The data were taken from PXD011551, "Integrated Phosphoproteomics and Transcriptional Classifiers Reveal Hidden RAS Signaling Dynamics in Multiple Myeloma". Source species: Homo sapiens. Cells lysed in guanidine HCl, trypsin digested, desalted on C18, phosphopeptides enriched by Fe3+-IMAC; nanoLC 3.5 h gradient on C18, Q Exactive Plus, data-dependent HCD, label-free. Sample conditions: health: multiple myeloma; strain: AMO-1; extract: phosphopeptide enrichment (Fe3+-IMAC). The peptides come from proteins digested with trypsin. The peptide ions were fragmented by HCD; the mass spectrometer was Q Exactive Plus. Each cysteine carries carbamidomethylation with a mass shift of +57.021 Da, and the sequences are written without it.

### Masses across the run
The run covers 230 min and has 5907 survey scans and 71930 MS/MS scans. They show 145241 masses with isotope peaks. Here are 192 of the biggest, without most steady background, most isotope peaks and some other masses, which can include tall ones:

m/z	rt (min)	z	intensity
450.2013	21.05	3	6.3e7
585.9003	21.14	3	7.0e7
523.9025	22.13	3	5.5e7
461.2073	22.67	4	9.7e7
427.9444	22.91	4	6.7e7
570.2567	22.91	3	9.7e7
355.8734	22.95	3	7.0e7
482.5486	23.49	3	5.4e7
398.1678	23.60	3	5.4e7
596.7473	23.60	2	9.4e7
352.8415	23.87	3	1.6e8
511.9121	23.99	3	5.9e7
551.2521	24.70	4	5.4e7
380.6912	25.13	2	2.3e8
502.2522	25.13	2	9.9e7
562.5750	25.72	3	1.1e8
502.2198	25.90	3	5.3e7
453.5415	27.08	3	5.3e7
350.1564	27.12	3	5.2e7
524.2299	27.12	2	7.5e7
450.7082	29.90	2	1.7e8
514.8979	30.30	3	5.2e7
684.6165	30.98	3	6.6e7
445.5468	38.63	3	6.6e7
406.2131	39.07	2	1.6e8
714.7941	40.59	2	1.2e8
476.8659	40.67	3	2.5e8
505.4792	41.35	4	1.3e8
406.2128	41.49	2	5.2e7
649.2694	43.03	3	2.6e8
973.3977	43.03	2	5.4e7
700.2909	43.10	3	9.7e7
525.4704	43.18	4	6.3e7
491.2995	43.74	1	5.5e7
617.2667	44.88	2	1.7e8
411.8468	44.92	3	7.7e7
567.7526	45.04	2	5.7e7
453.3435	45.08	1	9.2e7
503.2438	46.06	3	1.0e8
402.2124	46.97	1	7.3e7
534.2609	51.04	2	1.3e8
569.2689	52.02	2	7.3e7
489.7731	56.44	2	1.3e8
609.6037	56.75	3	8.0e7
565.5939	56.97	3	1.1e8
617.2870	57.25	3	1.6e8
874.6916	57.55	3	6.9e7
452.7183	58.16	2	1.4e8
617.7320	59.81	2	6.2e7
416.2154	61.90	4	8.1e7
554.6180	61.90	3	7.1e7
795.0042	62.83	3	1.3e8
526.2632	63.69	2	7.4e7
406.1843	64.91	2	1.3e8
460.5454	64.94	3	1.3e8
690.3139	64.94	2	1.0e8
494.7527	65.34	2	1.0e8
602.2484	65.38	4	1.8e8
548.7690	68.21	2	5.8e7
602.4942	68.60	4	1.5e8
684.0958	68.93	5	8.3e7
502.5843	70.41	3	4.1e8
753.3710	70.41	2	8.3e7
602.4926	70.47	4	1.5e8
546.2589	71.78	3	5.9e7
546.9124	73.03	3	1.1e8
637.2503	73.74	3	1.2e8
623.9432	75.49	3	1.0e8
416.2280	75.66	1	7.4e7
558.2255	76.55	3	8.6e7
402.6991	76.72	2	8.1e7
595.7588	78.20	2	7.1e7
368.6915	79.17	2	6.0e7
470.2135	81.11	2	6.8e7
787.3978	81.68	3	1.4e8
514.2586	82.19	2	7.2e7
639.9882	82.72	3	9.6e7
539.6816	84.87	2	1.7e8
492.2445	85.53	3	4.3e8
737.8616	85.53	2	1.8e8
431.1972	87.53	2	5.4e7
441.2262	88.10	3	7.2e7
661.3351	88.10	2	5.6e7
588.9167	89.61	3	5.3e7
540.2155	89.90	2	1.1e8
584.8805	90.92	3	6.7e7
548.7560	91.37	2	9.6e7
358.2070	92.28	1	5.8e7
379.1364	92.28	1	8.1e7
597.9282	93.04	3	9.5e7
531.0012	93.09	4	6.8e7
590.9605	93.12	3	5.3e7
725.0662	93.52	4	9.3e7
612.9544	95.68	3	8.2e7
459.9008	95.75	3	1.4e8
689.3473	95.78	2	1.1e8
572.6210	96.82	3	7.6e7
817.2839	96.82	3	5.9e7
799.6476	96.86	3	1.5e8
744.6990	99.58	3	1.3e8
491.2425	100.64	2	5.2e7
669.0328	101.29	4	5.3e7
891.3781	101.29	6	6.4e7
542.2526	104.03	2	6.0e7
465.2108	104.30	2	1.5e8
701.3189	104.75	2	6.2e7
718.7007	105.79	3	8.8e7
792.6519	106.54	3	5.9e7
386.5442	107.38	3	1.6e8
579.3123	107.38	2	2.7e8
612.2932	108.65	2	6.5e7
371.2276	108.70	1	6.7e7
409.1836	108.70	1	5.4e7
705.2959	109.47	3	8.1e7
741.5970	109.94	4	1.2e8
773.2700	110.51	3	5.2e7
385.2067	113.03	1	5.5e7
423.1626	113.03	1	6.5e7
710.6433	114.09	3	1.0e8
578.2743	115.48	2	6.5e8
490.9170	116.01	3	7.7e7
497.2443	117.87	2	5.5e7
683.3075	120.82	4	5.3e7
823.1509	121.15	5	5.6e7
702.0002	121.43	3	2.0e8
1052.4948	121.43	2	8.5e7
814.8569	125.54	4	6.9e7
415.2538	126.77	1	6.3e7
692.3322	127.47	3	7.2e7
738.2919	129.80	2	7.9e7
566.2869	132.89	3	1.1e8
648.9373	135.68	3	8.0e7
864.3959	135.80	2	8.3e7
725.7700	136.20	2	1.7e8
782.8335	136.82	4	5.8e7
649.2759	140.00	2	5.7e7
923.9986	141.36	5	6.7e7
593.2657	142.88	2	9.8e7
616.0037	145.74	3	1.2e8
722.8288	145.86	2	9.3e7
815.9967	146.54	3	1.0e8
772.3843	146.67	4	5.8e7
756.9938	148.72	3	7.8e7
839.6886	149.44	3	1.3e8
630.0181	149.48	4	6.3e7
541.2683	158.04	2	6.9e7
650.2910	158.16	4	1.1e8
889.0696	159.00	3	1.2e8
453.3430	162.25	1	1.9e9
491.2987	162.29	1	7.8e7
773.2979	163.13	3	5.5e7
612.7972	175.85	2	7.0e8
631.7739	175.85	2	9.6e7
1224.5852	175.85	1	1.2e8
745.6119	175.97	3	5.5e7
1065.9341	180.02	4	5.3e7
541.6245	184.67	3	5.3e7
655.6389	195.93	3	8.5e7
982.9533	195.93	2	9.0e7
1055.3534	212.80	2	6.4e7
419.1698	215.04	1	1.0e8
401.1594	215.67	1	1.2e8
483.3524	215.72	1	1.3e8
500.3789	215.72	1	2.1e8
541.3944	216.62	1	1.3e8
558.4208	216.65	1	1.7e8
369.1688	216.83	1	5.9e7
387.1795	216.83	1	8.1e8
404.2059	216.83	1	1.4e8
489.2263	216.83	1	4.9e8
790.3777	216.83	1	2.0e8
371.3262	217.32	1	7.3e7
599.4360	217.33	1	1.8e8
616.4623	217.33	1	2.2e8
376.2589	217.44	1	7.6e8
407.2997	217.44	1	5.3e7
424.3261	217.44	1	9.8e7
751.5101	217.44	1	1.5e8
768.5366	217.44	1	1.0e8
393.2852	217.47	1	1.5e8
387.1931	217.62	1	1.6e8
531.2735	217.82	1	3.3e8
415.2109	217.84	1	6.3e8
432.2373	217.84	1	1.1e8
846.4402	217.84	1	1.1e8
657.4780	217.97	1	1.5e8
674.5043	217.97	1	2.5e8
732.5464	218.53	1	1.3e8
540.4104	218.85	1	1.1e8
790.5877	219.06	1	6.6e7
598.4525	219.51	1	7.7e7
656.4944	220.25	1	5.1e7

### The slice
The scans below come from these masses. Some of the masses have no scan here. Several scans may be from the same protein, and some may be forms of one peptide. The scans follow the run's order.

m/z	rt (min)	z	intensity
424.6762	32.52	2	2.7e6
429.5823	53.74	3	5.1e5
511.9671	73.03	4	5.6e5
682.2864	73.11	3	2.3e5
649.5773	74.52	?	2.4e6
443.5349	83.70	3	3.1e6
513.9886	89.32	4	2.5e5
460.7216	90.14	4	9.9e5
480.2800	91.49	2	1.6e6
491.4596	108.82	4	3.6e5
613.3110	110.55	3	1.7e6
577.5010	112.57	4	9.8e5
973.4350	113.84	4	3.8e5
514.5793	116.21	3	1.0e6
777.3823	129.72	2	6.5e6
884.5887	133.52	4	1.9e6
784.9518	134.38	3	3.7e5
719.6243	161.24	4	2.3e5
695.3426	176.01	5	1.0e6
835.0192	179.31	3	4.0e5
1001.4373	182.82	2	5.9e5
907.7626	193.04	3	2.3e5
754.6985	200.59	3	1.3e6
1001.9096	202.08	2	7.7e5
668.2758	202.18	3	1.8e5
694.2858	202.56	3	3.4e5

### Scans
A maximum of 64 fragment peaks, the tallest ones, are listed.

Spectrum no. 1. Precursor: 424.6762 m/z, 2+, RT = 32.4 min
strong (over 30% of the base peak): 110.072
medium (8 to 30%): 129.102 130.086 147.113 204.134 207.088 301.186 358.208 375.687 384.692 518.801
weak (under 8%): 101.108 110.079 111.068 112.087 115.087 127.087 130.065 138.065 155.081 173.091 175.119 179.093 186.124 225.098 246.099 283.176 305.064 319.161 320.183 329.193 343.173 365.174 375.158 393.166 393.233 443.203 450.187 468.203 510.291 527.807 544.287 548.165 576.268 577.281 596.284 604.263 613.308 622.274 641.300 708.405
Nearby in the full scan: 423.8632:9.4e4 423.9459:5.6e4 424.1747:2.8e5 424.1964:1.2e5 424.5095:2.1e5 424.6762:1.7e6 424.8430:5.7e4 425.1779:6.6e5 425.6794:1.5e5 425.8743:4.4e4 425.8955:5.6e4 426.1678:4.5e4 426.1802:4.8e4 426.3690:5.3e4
Peak labels:
147.113: y1 +K
204.134: y2 +G
301.186: y3 +P
358.208: y4 +G
544.287: y5 +W
305.064: b2 +HS[+79.9663]
548.165: b4 +WG
129.102: y1-18
130.086: y1-17
186.124: y2-18
283.176: y3-18
613.308: y6-98
207.088: b2-98
393.166: b3-98
450.187: b4-98
604.263: b6-98
375.687: precursor-98(2+)
127.087: GP-28 internal
155.081: GP internal
101.108: immonium K
110.072: immonium H
Peptide candidates:
1) HS[+79.9663]WGPGK 99%
From: A-kinase anchor protein 13 (AKAP13, Q12802)

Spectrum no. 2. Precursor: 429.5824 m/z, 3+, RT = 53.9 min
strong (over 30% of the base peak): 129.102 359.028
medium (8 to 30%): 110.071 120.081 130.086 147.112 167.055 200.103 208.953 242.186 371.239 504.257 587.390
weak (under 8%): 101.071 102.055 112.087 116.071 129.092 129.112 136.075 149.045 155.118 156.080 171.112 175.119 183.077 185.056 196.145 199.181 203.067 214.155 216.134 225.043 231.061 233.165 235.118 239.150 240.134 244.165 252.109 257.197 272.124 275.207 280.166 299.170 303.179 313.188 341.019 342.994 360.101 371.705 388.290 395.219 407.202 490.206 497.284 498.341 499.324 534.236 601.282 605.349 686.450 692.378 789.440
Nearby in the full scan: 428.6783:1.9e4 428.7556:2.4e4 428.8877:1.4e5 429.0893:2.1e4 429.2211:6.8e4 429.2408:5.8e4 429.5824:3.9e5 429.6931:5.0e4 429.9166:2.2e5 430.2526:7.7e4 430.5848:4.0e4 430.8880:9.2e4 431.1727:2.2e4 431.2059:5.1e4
Peak labels:
147.112: y1 +K
275.207: y2 +K
388.290: y3 +L
587.390: y5 +AQ
686.450: y6 +V
242.186: b2 +LK
601.282: b5 +DDE
129.102: y1-18
130.086: y1-17
257.197: y2-18
498.341: y4-18
499.324: y4-17
101.071: immonium Q
102.055: immonium E
Peptide candidates:
1) LKDDEVAQLKK 90%
From: L-lactate dehydrogenase B chain (LDHB, P07195)

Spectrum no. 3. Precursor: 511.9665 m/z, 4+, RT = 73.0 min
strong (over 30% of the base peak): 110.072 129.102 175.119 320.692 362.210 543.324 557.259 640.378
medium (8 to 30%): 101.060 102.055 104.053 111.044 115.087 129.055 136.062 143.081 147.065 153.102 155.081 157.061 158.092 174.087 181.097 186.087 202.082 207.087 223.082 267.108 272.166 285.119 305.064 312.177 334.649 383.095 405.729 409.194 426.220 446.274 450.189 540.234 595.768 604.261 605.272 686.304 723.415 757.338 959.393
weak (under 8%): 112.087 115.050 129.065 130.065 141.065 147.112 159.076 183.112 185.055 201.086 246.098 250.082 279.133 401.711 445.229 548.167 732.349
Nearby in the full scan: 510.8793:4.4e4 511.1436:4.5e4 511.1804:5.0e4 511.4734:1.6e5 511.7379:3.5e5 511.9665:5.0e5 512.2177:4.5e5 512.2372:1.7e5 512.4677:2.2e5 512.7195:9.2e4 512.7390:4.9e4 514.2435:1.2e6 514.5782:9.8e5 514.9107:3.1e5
Peak labels:
175.119: y1 +R
312.177: y2 +H
426.220: y3 +N
557.259: y4 +M
279.133: y4(2+)
686.304: y5 +E
757.338: y6 +A
959.393: y8 +SD
305.064: b2 +HS[+79.9663]
548.167: b4 +WG
158.092: y1-17
409.194: y3-17
540.234: y4-17
334.649: y5-18(2+)
207.087: b2-98
450.189: b4-98
604.261: b6-98
732.349: b7-98
595.768: b12-98(2+)
102.055: immonium E
104.053: immonium M
110.072: immonium H
112.087: immonium R-17
Peptide candidates:
1) HS[+79.9663]WGPGKNAASDAEMNHR 99%
From: A-kinase anchor protein 13 (AKAP13, Q12802)

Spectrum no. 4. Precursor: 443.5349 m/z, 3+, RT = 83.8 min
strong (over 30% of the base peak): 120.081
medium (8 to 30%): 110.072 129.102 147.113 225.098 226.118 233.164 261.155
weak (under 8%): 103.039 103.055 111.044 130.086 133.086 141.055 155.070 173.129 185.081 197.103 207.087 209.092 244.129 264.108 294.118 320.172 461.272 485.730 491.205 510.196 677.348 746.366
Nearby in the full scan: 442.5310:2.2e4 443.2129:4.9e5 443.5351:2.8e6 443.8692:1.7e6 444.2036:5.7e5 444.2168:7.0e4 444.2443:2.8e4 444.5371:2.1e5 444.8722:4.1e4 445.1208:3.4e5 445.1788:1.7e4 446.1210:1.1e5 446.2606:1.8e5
Peak labels:
147.113: y1 +K
461.272: y4 +SLN
677.348: y6 +TD
491.205: y8(2+) +HS[+79.9663]
129.102: y1-18
130.086: y1-17
244.129: y2-17
746.366: y7-98
485.730: b9-98(2+)
233.164: a2
197.103: SH-28 internal
207.087: SH-18 internal
225.098: SH internal
110.072: immonium H
120.081: immonium F
Peptide candidates:
1) FLSHS[+79.9663]TDSLNK 80%
2) FLS[+79.9663]HSTDSLNK 10%
3) FLSHST[+79.9663]DSLNK 5%
Localization is not certain.
From: A-kinase anchor protein 13 (AKAP13, Q12802)

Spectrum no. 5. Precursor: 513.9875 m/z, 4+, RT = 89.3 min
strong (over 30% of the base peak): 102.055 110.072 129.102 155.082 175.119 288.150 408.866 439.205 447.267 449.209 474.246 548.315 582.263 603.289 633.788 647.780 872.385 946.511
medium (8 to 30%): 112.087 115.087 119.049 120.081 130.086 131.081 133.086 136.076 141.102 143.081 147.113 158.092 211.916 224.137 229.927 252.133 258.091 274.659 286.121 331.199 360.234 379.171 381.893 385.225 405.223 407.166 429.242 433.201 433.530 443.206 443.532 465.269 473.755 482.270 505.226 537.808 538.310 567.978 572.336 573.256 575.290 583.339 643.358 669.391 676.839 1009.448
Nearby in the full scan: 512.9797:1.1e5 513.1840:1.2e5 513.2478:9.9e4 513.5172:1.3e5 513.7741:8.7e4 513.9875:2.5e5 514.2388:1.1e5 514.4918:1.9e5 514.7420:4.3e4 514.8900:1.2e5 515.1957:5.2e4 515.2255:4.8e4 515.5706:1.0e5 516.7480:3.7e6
Peak labels:
175.119: y1 +R
360.234: y3 +GK
447.267: y4 +S
224.137: y4(2+)
548.315: y5 +T
274.659: y5(2+)
331.199: y6(2+) +L
946.511: y9 +PGM
473.755: y9(2+)
676.839: y13(2+)
405.223: b3 +RTF
158.092: y1-17
474.246: b4-98
603.289: b5-98
872.385: b8-98
1009.448: b9-98
505.226: b9-98(2+)
582.263: b11-98(2+)
647.780: b12-98(2+)
155.082: PG internal
286.121: PGM internal
407.166: PGDH internal
102.055: immonium E
110.072: immonium H
112.087: immonium R-17
120.081: immonium F
Peptide candidates:
1) RTFS[+79.9663]EPGDHPGMLTSGKR 90%
2) RT[+79.9663]FSEPGDHPGMLTSGKR 5%
Localization is not certain.
From: Uridine-cytidine kinase 1 (UCK1, Q9HA47)

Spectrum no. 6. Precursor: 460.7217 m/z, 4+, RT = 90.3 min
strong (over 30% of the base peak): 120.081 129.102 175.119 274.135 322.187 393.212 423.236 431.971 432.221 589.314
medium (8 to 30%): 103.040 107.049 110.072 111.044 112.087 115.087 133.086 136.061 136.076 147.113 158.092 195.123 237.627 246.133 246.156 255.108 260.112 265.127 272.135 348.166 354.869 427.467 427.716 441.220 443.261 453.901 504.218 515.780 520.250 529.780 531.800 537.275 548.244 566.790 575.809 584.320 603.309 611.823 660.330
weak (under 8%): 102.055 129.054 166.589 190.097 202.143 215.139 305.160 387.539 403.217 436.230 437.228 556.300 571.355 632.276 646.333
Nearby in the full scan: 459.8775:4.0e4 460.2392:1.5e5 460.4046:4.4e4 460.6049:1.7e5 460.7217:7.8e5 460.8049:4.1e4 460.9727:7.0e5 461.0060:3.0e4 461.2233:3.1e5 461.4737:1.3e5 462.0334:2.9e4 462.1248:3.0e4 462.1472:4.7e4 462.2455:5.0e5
Peak labels: no assignments
Peptide candidates: no confident match

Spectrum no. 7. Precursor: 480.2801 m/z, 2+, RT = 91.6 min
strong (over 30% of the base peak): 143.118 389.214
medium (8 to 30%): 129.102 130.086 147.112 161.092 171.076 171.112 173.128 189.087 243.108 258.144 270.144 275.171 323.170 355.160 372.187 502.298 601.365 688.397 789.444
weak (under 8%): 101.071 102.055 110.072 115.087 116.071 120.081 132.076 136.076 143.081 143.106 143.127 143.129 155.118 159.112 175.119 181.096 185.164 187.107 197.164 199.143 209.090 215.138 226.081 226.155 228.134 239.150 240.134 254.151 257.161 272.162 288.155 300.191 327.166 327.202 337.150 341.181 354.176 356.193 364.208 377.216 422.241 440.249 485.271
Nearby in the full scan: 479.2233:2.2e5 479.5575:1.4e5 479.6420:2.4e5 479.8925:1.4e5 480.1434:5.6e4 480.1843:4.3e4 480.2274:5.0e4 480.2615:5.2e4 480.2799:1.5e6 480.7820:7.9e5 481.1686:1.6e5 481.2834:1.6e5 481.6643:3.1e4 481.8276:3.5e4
Peak labels:
147.112: y1 +K
275.171: y2 +Q
389.214: y3 +N
502.298: y4 +I
601.365: y5 +V
688.397: y6 +S
789.444: y7 +T
171.112: b2 +GL
272.162: b3 +T
129.102: y1-18
130.086: y1-17
257.161: y2-18
258.144: y2-17
372.187: y3-17
485.271: y4-17
254.151: b3-18
341.181: b4-18
440.249: b5-18
143.118: a2
159.112: SV-28 internal
161.092: TS-28 internal
171.076: TS-18 internal
187.107: SV internal
189.087: TS internal
215.138: LT internal
228.134: IN internal
243.108: NQ internal
270.144: TSV-18 internal
288.155: TSV internal
300.191: SVI internal
327.202: VIN internal
356.193: INQ internal
101.071: immonium Q
Peptide candidates:
1) GLTSVINQK 99%
From: L-lactate dehydrogenase B chain (LDHB, P07195)

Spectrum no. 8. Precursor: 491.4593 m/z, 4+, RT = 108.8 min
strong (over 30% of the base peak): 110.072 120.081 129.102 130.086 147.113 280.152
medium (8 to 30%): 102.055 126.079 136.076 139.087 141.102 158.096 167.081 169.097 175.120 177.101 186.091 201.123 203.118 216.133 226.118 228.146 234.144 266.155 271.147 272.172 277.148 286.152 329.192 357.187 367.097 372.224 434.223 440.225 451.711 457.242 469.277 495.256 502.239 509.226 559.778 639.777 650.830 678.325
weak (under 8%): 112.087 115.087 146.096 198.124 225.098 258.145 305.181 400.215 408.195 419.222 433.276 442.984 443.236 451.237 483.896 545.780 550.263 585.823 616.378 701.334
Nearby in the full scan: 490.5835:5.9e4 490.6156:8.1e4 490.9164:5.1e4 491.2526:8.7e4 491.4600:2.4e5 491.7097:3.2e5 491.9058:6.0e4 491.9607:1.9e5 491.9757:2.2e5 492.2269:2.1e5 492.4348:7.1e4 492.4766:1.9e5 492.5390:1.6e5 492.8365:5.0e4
Peak labels:
147.113: y1 +K
234.144: y2 +S
305.181: y3 +A
419.222: y4 +N
550.263: y5 +M
678.325: y6 +Q
408.195: y7(2+) +H
451.711: y8(2+) +S
509.226: y9(2+) +D
639.777: y12(2+) +GGF
228.146: b2 +RA
357.187: b3 +E
129.102: y1-18
130.086: y1-17
216.133: y2-18
440.225: b4-98
701.334: b7-98
329.192: a3
102.055: immonium E
110.072: immonium H
112.087: immonium R-17
120.081: immonium F
Peptide candidates:
1) RAET[+79.9663]FGGFDSHQMNASK 99%
From: A-kinase anchor protein 13 (AKAP13, Q12802)

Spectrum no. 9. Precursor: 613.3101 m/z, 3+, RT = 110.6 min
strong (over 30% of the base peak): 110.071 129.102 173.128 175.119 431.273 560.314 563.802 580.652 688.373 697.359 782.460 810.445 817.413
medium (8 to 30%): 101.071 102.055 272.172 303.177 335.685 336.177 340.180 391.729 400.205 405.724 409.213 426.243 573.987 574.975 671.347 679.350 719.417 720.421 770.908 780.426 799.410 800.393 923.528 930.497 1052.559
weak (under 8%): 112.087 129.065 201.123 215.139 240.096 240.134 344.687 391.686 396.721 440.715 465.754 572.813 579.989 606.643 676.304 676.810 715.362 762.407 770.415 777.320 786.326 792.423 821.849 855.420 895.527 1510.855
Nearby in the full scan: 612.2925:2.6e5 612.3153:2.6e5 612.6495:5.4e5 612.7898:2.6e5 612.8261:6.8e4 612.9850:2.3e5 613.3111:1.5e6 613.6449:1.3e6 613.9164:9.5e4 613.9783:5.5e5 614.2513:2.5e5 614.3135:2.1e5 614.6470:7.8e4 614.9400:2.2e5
Peak labels:
175.119: y1 +R
303.177: y2 +Q
431.273: y3 +K
560.314: y4 +E
688.373: y5 +Q
344.687: y5(2+)
817.413: y6 +E
409.213: y6(2+)
930.497: y7 +I
465.754: y7(2+)
201.123: b2 +SL
671.347: y5-17
335.685: y5-18(2+)
336.177: y5-17(2+)
799.410: y6-18
800.393: y6-17
400.205: y6-18(2+)
770.415: y13-98(2+)
426.243: b4-98
697.359: b7-98
777.320: b7-18
810.445: b8-98
405.724: b8-98(2+)
923.528: b9-98
1052.559: b10-98
173.128: a2
580.652: precursor-98(3+)
101.071: immonium Q
102.055: immonium E
112.087: immonium R-17
Peptide candidates:
1) SLS[+79.9663]RPSSLIEQEKQR 80%
2) SLSRPSS[+79.9663]LIEQEKQR 10%
3) SLSRPS[+79.9663]SLIEQEKQR 5%
Localization is not certain.
From: A-kinase anchor protein 13 (AKAP13, Q12802)

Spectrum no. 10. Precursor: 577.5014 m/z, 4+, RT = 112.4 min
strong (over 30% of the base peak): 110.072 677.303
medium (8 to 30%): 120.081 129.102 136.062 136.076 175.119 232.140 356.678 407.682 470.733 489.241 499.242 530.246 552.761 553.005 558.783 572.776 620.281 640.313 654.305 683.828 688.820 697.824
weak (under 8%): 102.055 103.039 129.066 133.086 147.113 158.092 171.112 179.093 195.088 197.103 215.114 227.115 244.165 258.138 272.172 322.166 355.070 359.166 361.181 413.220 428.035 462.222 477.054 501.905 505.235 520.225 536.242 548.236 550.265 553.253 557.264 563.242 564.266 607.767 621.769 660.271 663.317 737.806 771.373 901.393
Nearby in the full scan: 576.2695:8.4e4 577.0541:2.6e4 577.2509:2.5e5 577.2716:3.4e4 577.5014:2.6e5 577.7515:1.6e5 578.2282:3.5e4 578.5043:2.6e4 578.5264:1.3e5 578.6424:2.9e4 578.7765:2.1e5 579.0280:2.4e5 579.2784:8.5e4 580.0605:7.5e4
Peak labels:
175.119: y1 +R
232.140: y2 +G
361.181: y3 +E
489.241: y5 +GA
620.281: y6 +M
677.303: y7 +G
407.682: y8(2+) +H
901.393: y9 +S
359.166: b3 +SRD
258.138: b4(2+) +R
322.166: b5(2+) +Q
215.114: b5(3+)
548.236: b9(2+)
621.769: b10(2+) +F
158.092: y1-17
660.271: y7-17
227.115: b2-17
356.678: b6-98(2+)
413.220: b7-98(2+)
470.733: b8-98(2+)
499.242: b9-98(2+)
572.776: b10-98(2+)
654.305: b11-98(2+)
697.824: b12-98(2+)
737.806: b12-18(2+)
552.761: precursor-98(4+)
129.066: GA internal
195.088: HG internal
102.055: immonium E
110.072: immonium H
120.081: immonium F
136.076: immonium Y
Peptide candidates:
1) SRDRQS[+79.9663]LDGFYSHGMGAEGR isolated at M+1 98%
From: A-kinase anchor protein 13 (AKAP13, Q12802)

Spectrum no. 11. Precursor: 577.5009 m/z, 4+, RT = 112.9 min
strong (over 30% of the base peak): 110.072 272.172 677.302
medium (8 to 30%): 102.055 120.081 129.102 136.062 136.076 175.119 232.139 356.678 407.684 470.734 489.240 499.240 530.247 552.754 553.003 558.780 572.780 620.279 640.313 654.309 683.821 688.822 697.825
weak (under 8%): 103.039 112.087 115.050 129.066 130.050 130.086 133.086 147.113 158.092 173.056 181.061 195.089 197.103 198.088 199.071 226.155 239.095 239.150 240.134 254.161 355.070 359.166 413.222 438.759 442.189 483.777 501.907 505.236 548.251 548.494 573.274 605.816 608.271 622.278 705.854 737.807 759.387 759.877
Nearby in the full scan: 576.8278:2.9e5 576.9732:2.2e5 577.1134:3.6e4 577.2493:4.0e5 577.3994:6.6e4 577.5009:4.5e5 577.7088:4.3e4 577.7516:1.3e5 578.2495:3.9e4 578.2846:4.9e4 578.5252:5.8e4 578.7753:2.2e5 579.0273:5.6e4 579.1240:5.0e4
Peak labels:
175.119: y1 +R
232.139: y2 +G
489.240: y5 +GAE
620.279: y6 +M
677.302: y7 +G
407.684: y8(2+) +H
359.166: b3 +SRD
158.092: y1-17
442.189: y9-18(2+)
356.678: b6-98(2+)
413.222: b7-98(2+)
470.734: b8-98(2+)
499.240: b9-98(2+)
572.780: b10-98(2+)
654.309: b11-98(2+)
697.825: b12-98(2+)
737.807: b12-18(2+)
552.754: precursor-98(4+)
129.066: GA internal
173.056: DG internal
195.089: HG internal
102.055: immonium E
110.072: immonium H
112.087: immonium R-17
120.081: immonium F
136.076: immonium Y
553.003: precursor-98(4+)+i
Peptide candidates:
1) SRDRQS[+79.9663]LDGFYSHGMGAEGR isolated at M+1 80%
2) S[+79.9663]RDRQSLDGFYSHGMGAEGR isolated at M+1 20%
Localization is not certain.
From: A-kinase anchor protein 13 (AKAP13, Q12802)

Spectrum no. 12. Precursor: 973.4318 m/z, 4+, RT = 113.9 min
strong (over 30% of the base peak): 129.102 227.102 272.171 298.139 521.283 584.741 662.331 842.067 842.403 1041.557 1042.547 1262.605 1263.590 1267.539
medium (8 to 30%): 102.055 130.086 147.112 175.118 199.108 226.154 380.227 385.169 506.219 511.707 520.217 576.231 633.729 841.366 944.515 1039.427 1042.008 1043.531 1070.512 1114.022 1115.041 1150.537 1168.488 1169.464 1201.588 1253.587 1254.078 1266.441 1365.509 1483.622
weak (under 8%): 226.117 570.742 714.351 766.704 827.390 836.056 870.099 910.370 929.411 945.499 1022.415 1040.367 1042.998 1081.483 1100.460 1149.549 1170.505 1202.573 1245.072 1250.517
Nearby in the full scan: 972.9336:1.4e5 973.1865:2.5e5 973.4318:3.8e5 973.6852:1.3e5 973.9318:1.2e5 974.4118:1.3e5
Peak labels:
147.112: y1 +K
662.331: y6
944.515: y9 +PGK
1041.557: y10 +P
521.283: y10(2+)
1201.588: y11 +C
1042.008: y19(2+)
1070.512: y20(2+) +G
1114.022: y21(2+) +S
1149.549: y22(2+) +A
766.704: y22(3+)
1262.605: y24(2+) +PE
842.067: y24(3+)
226.154: b2 +KP
841.366: b8
1266.441: b11 +S[+79.9663]EE
633.729: b11(2+)
1365.509: b12 +V
129.102: y1-18
130.086: y1-17
1253.587: y24-18(2+)
1254.078: y24-17(2+)
298.139: b6-17(2+)
1039.427: b10-98
520.217: b10-98(2+)
1168.488: b11-98
584.741: b11-98(2+)
1267.539: b12-98
199.108: PT internal
226.117: PQ internal
227.102: PE internal
380.227: PPGK internal
385.169: PEAS internal
102.055: immonium E
842.403: y24(3+)+i
Peptide candidates:
1) KPAEEGNDS[+79.9663]EEVPEASGPQNDGKELCPPGKPTTSEK isolated at M+2 90%
From: Protein SSX2 (SSX2, Q16385)

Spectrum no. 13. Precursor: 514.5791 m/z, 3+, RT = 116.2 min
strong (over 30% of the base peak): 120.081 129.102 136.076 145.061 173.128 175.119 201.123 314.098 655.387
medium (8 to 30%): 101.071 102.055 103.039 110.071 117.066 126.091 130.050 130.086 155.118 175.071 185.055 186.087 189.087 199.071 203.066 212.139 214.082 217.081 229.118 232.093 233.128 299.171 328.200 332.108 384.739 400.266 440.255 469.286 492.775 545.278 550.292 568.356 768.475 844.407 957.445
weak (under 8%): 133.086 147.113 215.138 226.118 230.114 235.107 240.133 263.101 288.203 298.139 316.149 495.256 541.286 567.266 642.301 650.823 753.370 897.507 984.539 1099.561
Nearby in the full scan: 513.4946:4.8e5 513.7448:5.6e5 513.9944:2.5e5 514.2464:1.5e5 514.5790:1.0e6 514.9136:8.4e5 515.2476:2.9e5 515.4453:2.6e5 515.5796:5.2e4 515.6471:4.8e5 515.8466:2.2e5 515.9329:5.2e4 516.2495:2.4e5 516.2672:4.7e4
Peak labels:
175.119: y1 +R
400.266: y3 +PK
567.266: y4 +S[+79.9663]
753.370: y6 +SV
145.061: b2 +SG
232.093: b3 +S
469.286: y4-98
568.356: y5-98
655.387: y6-98
328.200: y6-98(2+)
768.475: y7-98
384.739: y7-98(2+)
897.507: y8-98
984.539: y9-98
492.775: y9-98(2+)
550.292: y10-98(2+)
214.082: b3-18
957.445: b10-18
117.066: a2
298.139: SLD-18 internal
314.098: DSE-18 internal
316.149: SLD internal
332.108: DSE internal
102.055: immonium E
Peptide candidates:
1) SGSLDSELSVS[+79.9663]PKR 99%
From: A-kinase anchor protein 13 (AKAP13, Q12802)

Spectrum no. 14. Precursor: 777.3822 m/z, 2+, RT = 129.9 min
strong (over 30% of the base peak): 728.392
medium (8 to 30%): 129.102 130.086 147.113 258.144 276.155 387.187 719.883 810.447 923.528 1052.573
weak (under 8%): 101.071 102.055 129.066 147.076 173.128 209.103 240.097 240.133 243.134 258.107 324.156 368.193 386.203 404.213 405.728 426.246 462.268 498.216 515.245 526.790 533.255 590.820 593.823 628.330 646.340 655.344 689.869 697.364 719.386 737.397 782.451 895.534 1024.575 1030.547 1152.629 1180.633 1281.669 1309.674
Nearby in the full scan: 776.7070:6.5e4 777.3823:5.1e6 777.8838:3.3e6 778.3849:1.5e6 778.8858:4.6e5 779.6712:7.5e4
Peak labels:
147.113: y1 +K
276.155: y2 +E
404.213: y3 +Q
533.255: y4 +E
646.340: y5 +I
1030.547: y9
593.823: y10(2+) +R
129.102: y1-18
130.086: y1-17
258.144: y2-18
386.203: y3-18
387.187: y3-17
515.245: y4-18
628.330: y5-18
426.246: b4-98
697.364: b7-98
810.447: b8-98
405.728: b8-98(2+)
923.528: b9-98
462.268: b9-98(2+)
1052.573: b10-98
526.790: b10-98(2+)
1180.633: b11-98
590.820: b11-98(2+)
1309.674: b12-98
655.344: b12-98(2+)
173.128: a2
728.392: precursor-98(2+)
240.097: EQ-18 internal
243.134: IE internal
258.107: EQ internal
101.071: immonium Q
102.055: immonium E
Peptide candidates:
1) SLS[+79.9663]RPSSLIEQEK 50%
2) S[+79.9663]LSRPSSLIEQEK 45%
Localization is not certain.
From: A-kinase anchor protein 13 (AKAP13, Q12802)

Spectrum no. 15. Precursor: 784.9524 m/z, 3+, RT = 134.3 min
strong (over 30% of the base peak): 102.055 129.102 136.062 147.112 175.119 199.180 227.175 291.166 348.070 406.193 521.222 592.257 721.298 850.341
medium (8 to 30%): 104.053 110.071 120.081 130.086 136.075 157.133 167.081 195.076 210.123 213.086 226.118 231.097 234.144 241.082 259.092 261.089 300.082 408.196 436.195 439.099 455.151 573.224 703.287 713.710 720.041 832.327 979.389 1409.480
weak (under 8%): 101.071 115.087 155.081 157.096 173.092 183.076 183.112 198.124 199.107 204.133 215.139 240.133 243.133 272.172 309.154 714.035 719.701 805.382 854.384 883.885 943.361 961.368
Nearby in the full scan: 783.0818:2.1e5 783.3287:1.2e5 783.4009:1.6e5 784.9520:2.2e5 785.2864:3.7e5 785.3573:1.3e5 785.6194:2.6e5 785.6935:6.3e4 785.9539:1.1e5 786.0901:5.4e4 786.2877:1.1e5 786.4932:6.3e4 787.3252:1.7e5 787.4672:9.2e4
Peak labels:
147.112: y1 +K
234.144: y2 +S
291.166: y3 +G
406.193: y4 +D
521.222: y5 +D
592.257: y6 +A
721.298: y7 +E
850.341: y8 +E
979.389: y9 +E
227.175: b2 +IL
129.102: y1-18
130.086: y1-17
703.287: y7-18
832.327: y8-18
961.368: y9-18
199.180: a2
215.139: LE-28 internal
231.097: EE-28 internal
241.082: EE-18 internal
243.133: LE internal
259.092: EE internal
261.089: ME internal
102.055: immonium E
104.053: immonium M
Peptide candidates:
1) ILEGDNGM[+15.9949]DS[+79.9663]DMEEEADDGSK 90%
2) ILEGDNGMDS[+79.9663]DM[+15.9949]EEEADDGSK 5%
Localization is not certain.
From: Caspase activity and apoptosis inhibitor 1 (CAAP1, Q9H8G2)

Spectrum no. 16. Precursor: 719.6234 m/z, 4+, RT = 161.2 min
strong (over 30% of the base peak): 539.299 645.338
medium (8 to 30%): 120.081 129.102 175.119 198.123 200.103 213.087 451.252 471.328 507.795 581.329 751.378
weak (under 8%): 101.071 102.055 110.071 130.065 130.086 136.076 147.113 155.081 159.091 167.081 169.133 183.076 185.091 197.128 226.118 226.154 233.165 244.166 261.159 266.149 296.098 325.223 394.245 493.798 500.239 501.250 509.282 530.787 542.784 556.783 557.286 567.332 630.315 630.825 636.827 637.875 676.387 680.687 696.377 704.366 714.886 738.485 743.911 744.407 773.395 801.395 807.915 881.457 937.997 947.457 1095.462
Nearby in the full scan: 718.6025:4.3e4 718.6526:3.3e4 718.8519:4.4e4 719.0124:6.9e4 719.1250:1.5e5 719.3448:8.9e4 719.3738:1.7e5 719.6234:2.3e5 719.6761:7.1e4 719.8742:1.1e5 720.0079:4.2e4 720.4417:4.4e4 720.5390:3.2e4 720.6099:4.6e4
Peak labels:
175.119: y1 +R
696.377: y8
539.299: y11(2+) +PQR
645.338: y13(2+) +PD
751.378: y15(2+) +PD
501.250: y15(3+)
807.915: y16(2+) +L
881.457: y17(2+) +F
937.997: y18(2+) +L
296.098: b2 +KS[+79.9663]
500.239: b9(2+)
556.783: b10(2+) +L
630.315: b11(2+) +F
947.457: b17(2+)
530.787: y11-17(2+)
636.827: y13-17(2+)
198.123: b2-98
676.387: b7-98
451.252: b9-98(2+)
507.795: b10-98(2+)
581.329: b11-98(2+)
637.875: b12-98(2+)
743.911: b14-98(2+)
155.081: GP internal
185.091: PD-28 internal
213.087: PD internal
226.118: PQ internal
233.165: LF-28 internal
261.159: LF internal
101.071: immonium Q
120.081: immonium F
557.286: b10(2+)+i
744.407: b14-98(2+)+i
Peptide candidates:
1) KS[+79.9663]PRPAGPQLFLPDPDPQRGGPGPGVR isolated at M+2 90%
From: Protein PAXX (PAXX, Q9BUH6)

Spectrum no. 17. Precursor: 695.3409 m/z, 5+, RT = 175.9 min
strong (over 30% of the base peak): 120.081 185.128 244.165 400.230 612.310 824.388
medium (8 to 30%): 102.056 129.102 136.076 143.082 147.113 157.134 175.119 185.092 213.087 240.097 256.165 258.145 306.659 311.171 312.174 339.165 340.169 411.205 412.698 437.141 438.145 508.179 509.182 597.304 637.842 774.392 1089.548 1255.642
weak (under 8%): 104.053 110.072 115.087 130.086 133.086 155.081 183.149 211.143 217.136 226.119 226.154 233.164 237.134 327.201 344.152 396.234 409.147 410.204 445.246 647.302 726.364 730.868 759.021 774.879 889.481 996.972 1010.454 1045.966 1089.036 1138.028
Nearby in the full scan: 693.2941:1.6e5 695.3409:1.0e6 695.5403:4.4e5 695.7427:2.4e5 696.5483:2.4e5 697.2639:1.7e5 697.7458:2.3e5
Peak labels:
175.119: y1 +R
400.230: y3 +PQ
612.310: y5 +PD
306.659: y5(2+)
824.388: y7 +PD
412.698: y7(2+)
185.128: b2 +LA
256.165: b3 +A
327.201: b4 +A
996.972: b18(2+)
1138.028: b21(2+) +GPQ
759.021: b21(3+)
1089.548: y19-18(2+)
1089.036: b21-98(2+)
157.134: a2
115.087: AA-28 internal
143.082: AA internal
155.081: GP internal
183.149: LP-28 internal
185.092: PD-28 internal
211.143: LP internal
213.087: PD internal
226.119: PQ internal
102.056: immonium E
120.081: immonium F
Peptide candidates:
1) LAAAEETAVS[+79.9663]PRKS[+79.9663]PRPAGPQLFLPDPDPQR isolated at M+1 55%
2) LAAAEET[+79.9663]AVS[+79.9663]PRKSPRPAGPQLFLPDPDPQR isolated at M+1 15%
3) LAAAEET[+79.9663]AVSPRKS[+79.9663]PRPAGPQLFLPDPDPQR isolated at M+1 10%
Localization is not certain.
From: Protein PAXX (PAXX, Q9BUH6)

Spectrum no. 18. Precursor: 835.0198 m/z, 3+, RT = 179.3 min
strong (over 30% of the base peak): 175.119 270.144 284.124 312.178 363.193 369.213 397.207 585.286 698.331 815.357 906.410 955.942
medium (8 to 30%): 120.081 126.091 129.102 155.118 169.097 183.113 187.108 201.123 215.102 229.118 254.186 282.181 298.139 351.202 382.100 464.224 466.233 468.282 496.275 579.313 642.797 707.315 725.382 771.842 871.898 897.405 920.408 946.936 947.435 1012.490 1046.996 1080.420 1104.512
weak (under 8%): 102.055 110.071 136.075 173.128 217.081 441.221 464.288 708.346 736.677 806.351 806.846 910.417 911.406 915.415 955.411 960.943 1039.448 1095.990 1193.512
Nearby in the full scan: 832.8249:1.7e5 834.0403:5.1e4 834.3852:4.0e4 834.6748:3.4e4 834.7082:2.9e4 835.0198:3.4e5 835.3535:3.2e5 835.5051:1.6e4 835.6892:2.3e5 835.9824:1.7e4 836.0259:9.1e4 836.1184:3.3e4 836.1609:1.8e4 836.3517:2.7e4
Peak labels:
175.119: y1 +R
312.178: y2 +H
441.221: y3 +E
725.382: y5 +QR
363.193: y5(2+)
464.224: y7(2+) +SD
585.286: y9(2+) +LE
642.797: y10(2+) +D
707.315: y11(2+) +E
771.842: y12(2+) +E
815.357: y13(2+) +S
871.898: y14(2+) +L
955.411: y15(2+) +S[+79.9663]
215.102: b2 +VD
382.100: b3 +S[+79.9663]
579.313: y4-18
708.346: y5-17
910.417: y7-17
1039.448: y8-17
806.351: y13-18(2+)
806.846: y13-17(2+)
906.410: y15-98(2+)
955.942: y16-98(2+)
1012.490: y17-98(2+)
1095.990: y18-98(2+)
284.124: b3-98
397.207: b4-98
496.275: b5-98
187.108: a2
173.128: LS-28 internal
183.113: LS-18 internal
201.123: LS internal
217.081: SE internal
229.118: DL internal
102.055: immonium E
110.071: immonium H
Peptide candidates:
1) VDS[+79.9663]LVS[+79.9663]LSEEDLESDQREHR 98%
From: A-kinase anchor protein 13 (AKAP13, Q12802)

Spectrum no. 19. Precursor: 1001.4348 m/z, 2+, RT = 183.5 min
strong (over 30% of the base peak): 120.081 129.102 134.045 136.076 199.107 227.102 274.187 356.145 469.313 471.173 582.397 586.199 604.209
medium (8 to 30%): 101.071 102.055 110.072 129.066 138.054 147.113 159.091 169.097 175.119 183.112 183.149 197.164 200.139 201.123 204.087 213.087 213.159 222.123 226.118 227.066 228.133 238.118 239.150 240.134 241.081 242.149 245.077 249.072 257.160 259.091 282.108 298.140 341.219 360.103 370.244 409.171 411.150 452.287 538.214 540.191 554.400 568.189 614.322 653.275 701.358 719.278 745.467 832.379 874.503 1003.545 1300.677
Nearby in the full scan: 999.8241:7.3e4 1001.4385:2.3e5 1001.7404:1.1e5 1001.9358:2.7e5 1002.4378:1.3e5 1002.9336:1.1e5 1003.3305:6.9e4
Peak labels:
134.045: y1 +D
249.072: y2 +D
604.209: y5 +PEE
257.160: b2 +KQ
370.244: b3 +L
469.313: b4 +V
582.397: b5 +I
745.467: b6 +Y
874.503: b7 +E
1003.545: b8 +E
360.103: y3-18
586.199: y5-18
239.150: b2-18
240.134: b2-17
452.287: b4-17
1300.677: b11-98
554.400: a5
341.219: QLV internal
356.145: PEE internal
471.173: DPEE internal
101.071: immonium Q
102.055: immonium E
136.076: immonium Y
Peptide candidates:
1) KQLVIYEEIS[+79.9663]DPEEDD 99%
From: Protein SSX2 (SSX2, Q16385) (or a close relative)

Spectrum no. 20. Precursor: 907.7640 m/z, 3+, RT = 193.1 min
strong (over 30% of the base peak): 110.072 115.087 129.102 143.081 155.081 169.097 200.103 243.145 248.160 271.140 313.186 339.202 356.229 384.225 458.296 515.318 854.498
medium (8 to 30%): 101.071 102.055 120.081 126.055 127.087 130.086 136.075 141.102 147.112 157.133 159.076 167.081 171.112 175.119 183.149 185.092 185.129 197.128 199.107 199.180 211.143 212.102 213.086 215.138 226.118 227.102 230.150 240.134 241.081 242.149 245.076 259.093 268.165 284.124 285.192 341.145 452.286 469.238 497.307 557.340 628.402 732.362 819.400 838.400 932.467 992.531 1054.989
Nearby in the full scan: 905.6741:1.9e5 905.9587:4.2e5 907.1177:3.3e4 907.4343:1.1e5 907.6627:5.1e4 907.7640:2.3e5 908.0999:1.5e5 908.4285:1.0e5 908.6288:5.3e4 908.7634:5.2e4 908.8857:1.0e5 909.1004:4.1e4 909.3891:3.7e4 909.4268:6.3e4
Peak labels:
147.112: y1 +K
248.160: y2 +T
458.296: y4 +PL
515.318: y5 +G
628.402: y6 +L
854.498: y8 +PE
143.081: b2 +AA
200.103: b3 +G
271.140: b4 +A
384.225: b5 +L
497.307: b6 +L
129.102: y1-18
130.086: y1-17
230.150: y2-18
115.087: a2
243.145: a4
356.229: a5
242.149: GAL internal
268.165: LGP internal
313.186: AGAL internal
102.055: immonium E
110.072: immonium H
Peptide candidates:
1) AAGALLTEGEACHMSLSS[+79.9663]PELGPLTK isolated at M+1 45%
2) AAGALLTEGEACHMSLS[+79.9663]SPELGPLTK isolated at M+1 25%
3) AAGALLTEGEACHMS[+79.9663]LSSPELGPLTK isolated at M+1 20%
Localization is not certain.
From: A-kinase anchor protein 13 (AKAP13, Q12802)

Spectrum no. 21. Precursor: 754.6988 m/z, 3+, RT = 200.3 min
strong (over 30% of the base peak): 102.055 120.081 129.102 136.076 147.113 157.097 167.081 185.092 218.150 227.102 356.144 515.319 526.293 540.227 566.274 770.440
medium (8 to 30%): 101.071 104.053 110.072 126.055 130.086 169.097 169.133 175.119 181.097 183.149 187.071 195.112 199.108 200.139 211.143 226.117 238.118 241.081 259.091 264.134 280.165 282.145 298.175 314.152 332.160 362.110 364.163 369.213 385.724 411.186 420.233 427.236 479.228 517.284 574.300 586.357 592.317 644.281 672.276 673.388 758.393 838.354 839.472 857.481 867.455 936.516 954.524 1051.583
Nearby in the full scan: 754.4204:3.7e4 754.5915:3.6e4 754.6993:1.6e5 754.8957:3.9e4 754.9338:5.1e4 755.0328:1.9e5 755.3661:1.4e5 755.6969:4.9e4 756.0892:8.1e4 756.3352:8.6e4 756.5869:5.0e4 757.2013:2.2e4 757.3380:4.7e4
Peak labels:
147.113: y1 +K
218.150: y2 +A
515.319: y5 +PSI
586.357: y6 +A
673.388: y7 +S
770.440: y8 +P
385.724: y8(2+)
857.481: y9 +S
954.524: y10 +P
1051.583: y11 +P
526.293: y11(2+)
211.143: b2 +IP
298.175: b3 +S
592.317: b5 +FF
129.102: y1-18
130.086: y1-17
200.139: y2-18
420.233: y9-18(2+)
936.516: y10-18
517.284: y11-18(2+)
280.165: b3-18
427.236: b4-18
574.300: b5-18
758.393: b7-98
838.354: b7-18
183.149: a2
157.097: PS-28 internal
167.081: PS-18 internal
169.097: AP internal
185.092: PS internal
195.112: PP internal
199.108: PE-28 internal
227.102: PE internal
241.081: EE-18 internal
259.091: EE internal
264.134: PPS-18 internal
282.145: PPS internal
314.152: PSF-18 internal
332.160: PSF internal
356.144: PEE internal
362.110: PS[+79.9663]P internal
369.213: APSI internal
411.186: EPPS internal
479.228: PSFF internal
102.055: immonium E
120.081: immonium F
Peptide candidates:
1) IPSFFPS[+79.9663]PEEPPSPSAPSIAK 80%
2) IPS[+79.9663]FFPSPEEPPSPSAPSIAK 20%
Localization is not certain.
From: A-kinase anchor protein 13 (AKAP13, Q12802)

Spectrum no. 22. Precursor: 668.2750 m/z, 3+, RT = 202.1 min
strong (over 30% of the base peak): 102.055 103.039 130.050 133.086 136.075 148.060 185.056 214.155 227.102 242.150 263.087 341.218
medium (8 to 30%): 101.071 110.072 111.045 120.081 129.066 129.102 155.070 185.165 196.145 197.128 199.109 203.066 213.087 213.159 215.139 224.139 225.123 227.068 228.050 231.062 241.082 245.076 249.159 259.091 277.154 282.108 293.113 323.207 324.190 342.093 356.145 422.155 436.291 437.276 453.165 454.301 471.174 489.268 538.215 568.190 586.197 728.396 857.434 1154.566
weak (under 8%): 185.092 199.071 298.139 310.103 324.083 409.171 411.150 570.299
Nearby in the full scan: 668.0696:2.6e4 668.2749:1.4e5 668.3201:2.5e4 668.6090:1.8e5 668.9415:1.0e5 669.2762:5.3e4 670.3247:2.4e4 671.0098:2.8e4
Peak labels:
148.060: y1 +E
263.087: y2 +D
242.150: b2 +QL
341.218: b3 +V
454.301: b4 +I
130.050: y1-18
245.076: y2-18
224.139: b2-18
225.123: b2-17
323.207: b3-18
324.190: b3-17
436.291: b4-18
437.276: b4-17
728.396: b6-18
857.434: b7-18
101.071: a1
214.155: a2
185.092: DP-28 internal
185.165: LV-28 internal
199.109: PE-28 internal
203.066: DD-28 internal
213.087: DP internal
213.159: LV internal
227.102: PE internal
231.062: DD internal
241.082: EE-18 internal
249.159: IY-28 internal
259.091: EE internal
277.154: IY internal
293.113: YE internal
356.145: PEE internal
422.155: YEE internal
471.174: DPEE internal
586.197: PEEDD internal
102.055: immonium E
136.075: immonium Y
Peptide candidates:
1) QLVIYEEIS[+79.9663]DPEEDDE 90%
From: Protein SSX2 (SSX2, Q16385) (or a close relative)

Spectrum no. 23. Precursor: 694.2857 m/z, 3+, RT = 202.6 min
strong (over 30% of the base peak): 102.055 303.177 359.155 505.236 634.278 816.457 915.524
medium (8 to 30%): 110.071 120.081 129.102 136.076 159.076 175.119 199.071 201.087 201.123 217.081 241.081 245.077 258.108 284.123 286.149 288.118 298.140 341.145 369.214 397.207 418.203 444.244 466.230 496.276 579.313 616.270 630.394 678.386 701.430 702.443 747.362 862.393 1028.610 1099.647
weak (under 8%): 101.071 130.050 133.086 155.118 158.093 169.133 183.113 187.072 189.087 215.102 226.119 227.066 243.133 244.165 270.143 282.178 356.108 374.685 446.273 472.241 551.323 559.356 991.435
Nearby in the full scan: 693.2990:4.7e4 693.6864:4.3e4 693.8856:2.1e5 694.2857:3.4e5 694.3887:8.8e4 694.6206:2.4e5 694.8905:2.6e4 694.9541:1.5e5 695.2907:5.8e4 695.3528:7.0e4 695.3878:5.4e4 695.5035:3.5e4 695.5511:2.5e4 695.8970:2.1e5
Relative to scan 18, this peptide measures about 422.20 Da lighter. The peaks in common include that scan's b2 and y1. Moved by the same mass: scan 18's y5 to 303.177 (y2 here).
Peak labels:
175.119: y1 +R
303.177: y2 +Q
418.203: y3 +D
505.236: y4 +S
634.278: y5 +E
747.362: y6 +L
862.393: y7 +D
991.435: y8 +E
215.102: b2 +VD
158.093: y1-17
286.149: y2-17
616.270: y5-18
284.123: b3-98
397.207: b4-98
496.276: b5-98
101.071: immonium Q
102.055: immonium E
Peptide candidates:
1) VDS[+79.9663]LVSLS[+79.9663]EEDLESDQR 60%
2) VDS[+79.9663]LVS[+79.9663]LSEEDLESDQR 30%
3) VDSLVS[+79.9663]LS[+79.9663]EEDLESDQR 10%
Localization is not certain.
From: A-kinase anchor protein 13 (AKAP13, Q12802)
Looks chimeric with: TGEAIVDAALSALR (2+, m/z 693.88): b2 159.076, b3 288.118, b4 359.155, y4 446.273, b5 472.241, y5 559.356, y6 630.394, y7 701.430, y8 816.457, y9 915.524, y10 1028.610, y11 1099.647

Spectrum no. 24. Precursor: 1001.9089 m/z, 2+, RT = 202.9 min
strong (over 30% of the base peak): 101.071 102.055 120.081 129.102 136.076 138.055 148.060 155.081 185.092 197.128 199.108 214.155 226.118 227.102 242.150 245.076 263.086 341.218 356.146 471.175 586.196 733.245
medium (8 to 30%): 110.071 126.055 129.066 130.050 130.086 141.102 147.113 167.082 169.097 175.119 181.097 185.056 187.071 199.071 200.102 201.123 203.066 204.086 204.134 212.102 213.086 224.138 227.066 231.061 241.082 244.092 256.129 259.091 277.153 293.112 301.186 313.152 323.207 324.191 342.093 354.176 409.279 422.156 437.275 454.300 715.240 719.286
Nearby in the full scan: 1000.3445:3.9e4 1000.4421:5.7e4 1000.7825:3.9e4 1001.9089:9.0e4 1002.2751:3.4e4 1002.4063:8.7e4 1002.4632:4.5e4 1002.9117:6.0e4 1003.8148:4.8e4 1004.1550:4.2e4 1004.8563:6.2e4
The same neutral mass as scan 22, at another charge. A modification may sit on another residue here, which would move the fragments between the two sites. Shared peaks include that scan's b2, b3, b4, y1 and y2.
Peak labels:
148.060: y1 +E
263.086: y2 +D
733.245: y6
242.150: b2 +QL
341.218: b3 +V
454.300: b4 +I
130.050: y1-18
245.076: y2-18
715.240: y6-18
224.138: b2-18
323.207: b3-18
324.191: b3-17
437.275: b4-17
101.071: a1
214.155: a2
356.146: PEE internal
471.175: DPEE internal
586.196: PEEDD internal
102.055: immonium E
136.076: immonium Y
Peptide candidates:
1) QLVIY[+79.9663]EEISDPEEDDE 55%
2) QLVIYEEIS[+79.9663]DPEEDDE 35%
Localization is not certain.
From: Protein SSX2 (SSX2, Q16385) (or a close relative)

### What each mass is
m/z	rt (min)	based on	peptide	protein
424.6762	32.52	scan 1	HS[+79.9663]WGPGK	AKAP13
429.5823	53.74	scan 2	LKDDEVAQLKK	LDHB
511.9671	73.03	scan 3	HS[+79.9663]WGPGKNAASDAEMNHR	AKAP13
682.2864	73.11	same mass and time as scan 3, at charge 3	HS[+79.9663]WGPGKNAASDAEMNHR	AKAP13
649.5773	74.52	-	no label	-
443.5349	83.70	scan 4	FLSHS[+79.9663]TDSLNK (site uncertain)	AKAP13
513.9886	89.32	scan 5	RTFS[+79.9663]EPGDHPGMLTSGKR (site uncertain)	UCK1
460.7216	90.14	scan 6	no label	-
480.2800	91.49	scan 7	GLTSVINQK	LDHB
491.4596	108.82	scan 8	RAET[+79.9663]FGGFDSHQMNASK	AKAP13
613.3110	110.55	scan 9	SLS[+79.9663]RPSSLIEQEKQR (site uncertain)	AKAP13
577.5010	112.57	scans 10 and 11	SRDRQS[+79.9663]LDGFYSHGMGAEGR isolated at M+1	AKAP13
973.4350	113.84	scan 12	KPAEEGNDS[+79.9663]EEVPEASGPQNDGKELCPPGKPTTSEK isolated at M+2	SSX2
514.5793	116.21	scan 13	SGSLDSELSVS[+79.9663]PKR	AKAP13
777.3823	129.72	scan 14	SLS[+79.9663]RPSSLIEQEK (site uncertain)	AKAP13
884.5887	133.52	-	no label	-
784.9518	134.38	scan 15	ILEGDNGM[+15.9949]DS[+79.9663]DMEEEADDGSK (site uncertain)	CAAP1
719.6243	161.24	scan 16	KS[+79.9663]PRPAGPQLFLPDPDPQRGGPGPGVR isolated at M+2	PAXX
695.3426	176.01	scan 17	LAAAEETAVS[+79.9663]PRKS[+79.9663]PRPAGPQLFLPDPDPQR isolated at M+1 (site uncertain)	PAXX
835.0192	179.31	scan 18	VDS[+79.9663]LVS[+79.9663]LSEEDLESDQREHR	AKAP13
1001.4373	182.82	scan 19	KQLVIYEEIS[+79.9663]DPEEDD	SSX2 (or a close relative)
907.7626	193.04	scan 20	AAGALLTEGEACHMSLSS[+79.9663]PELGPLTK isolated at M+1 (site uncertain)	AKAP13
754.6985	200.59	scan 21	IPSFFPS[+79.9663]PEEPPSPSAPSIAK (site uncertain)	AKAP13
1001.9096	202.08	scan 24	QLVIY[+79.9663]EEISDPEEDDE (site uncertain)	SSX2 (or a close relative)
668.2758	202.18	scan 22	QLVIYEEIS[+79.9663]DPEEDDE	SSX2 (or a close relative)
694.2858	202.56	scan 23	VDS[+79.9663]LVSLS[+79.9663]EEDLESDQR (site uncertain)	AKAP13

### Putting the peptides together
- Scans 1, 3, 4, 8, 9, 10, 11, 13, 14, 18, 20, 21 and 23: 12 peptides of A-kinase anchor protein 13 (AKAP13, Q12802). These scans cover residues 1265-1290, 1502-1521, 1564-1581, 1640-1659, 1925-1935, 2464-2480, 2561-2575 and 2697-2731 of its 2813 residues.
- Scans 2 and 7: 2 peptides of L-lactate dehydrogenase B chain (LDHB, P07195). These scans cover residues 300-319 of its 334 residues.
- Scans 12, 19, 22 and 24: 3 peptides of Protein SSX2 (SSX2, Q16385). These scans cover residues 115-150 and 172-188 of its 188 residues. 2 of the peptides could also come from a close relative.
- Scans 16 and 17: 2 peptides of Protein PAXX (PAXX, Q9BUH6). These scans cover residues 139-177 of its 204 residues.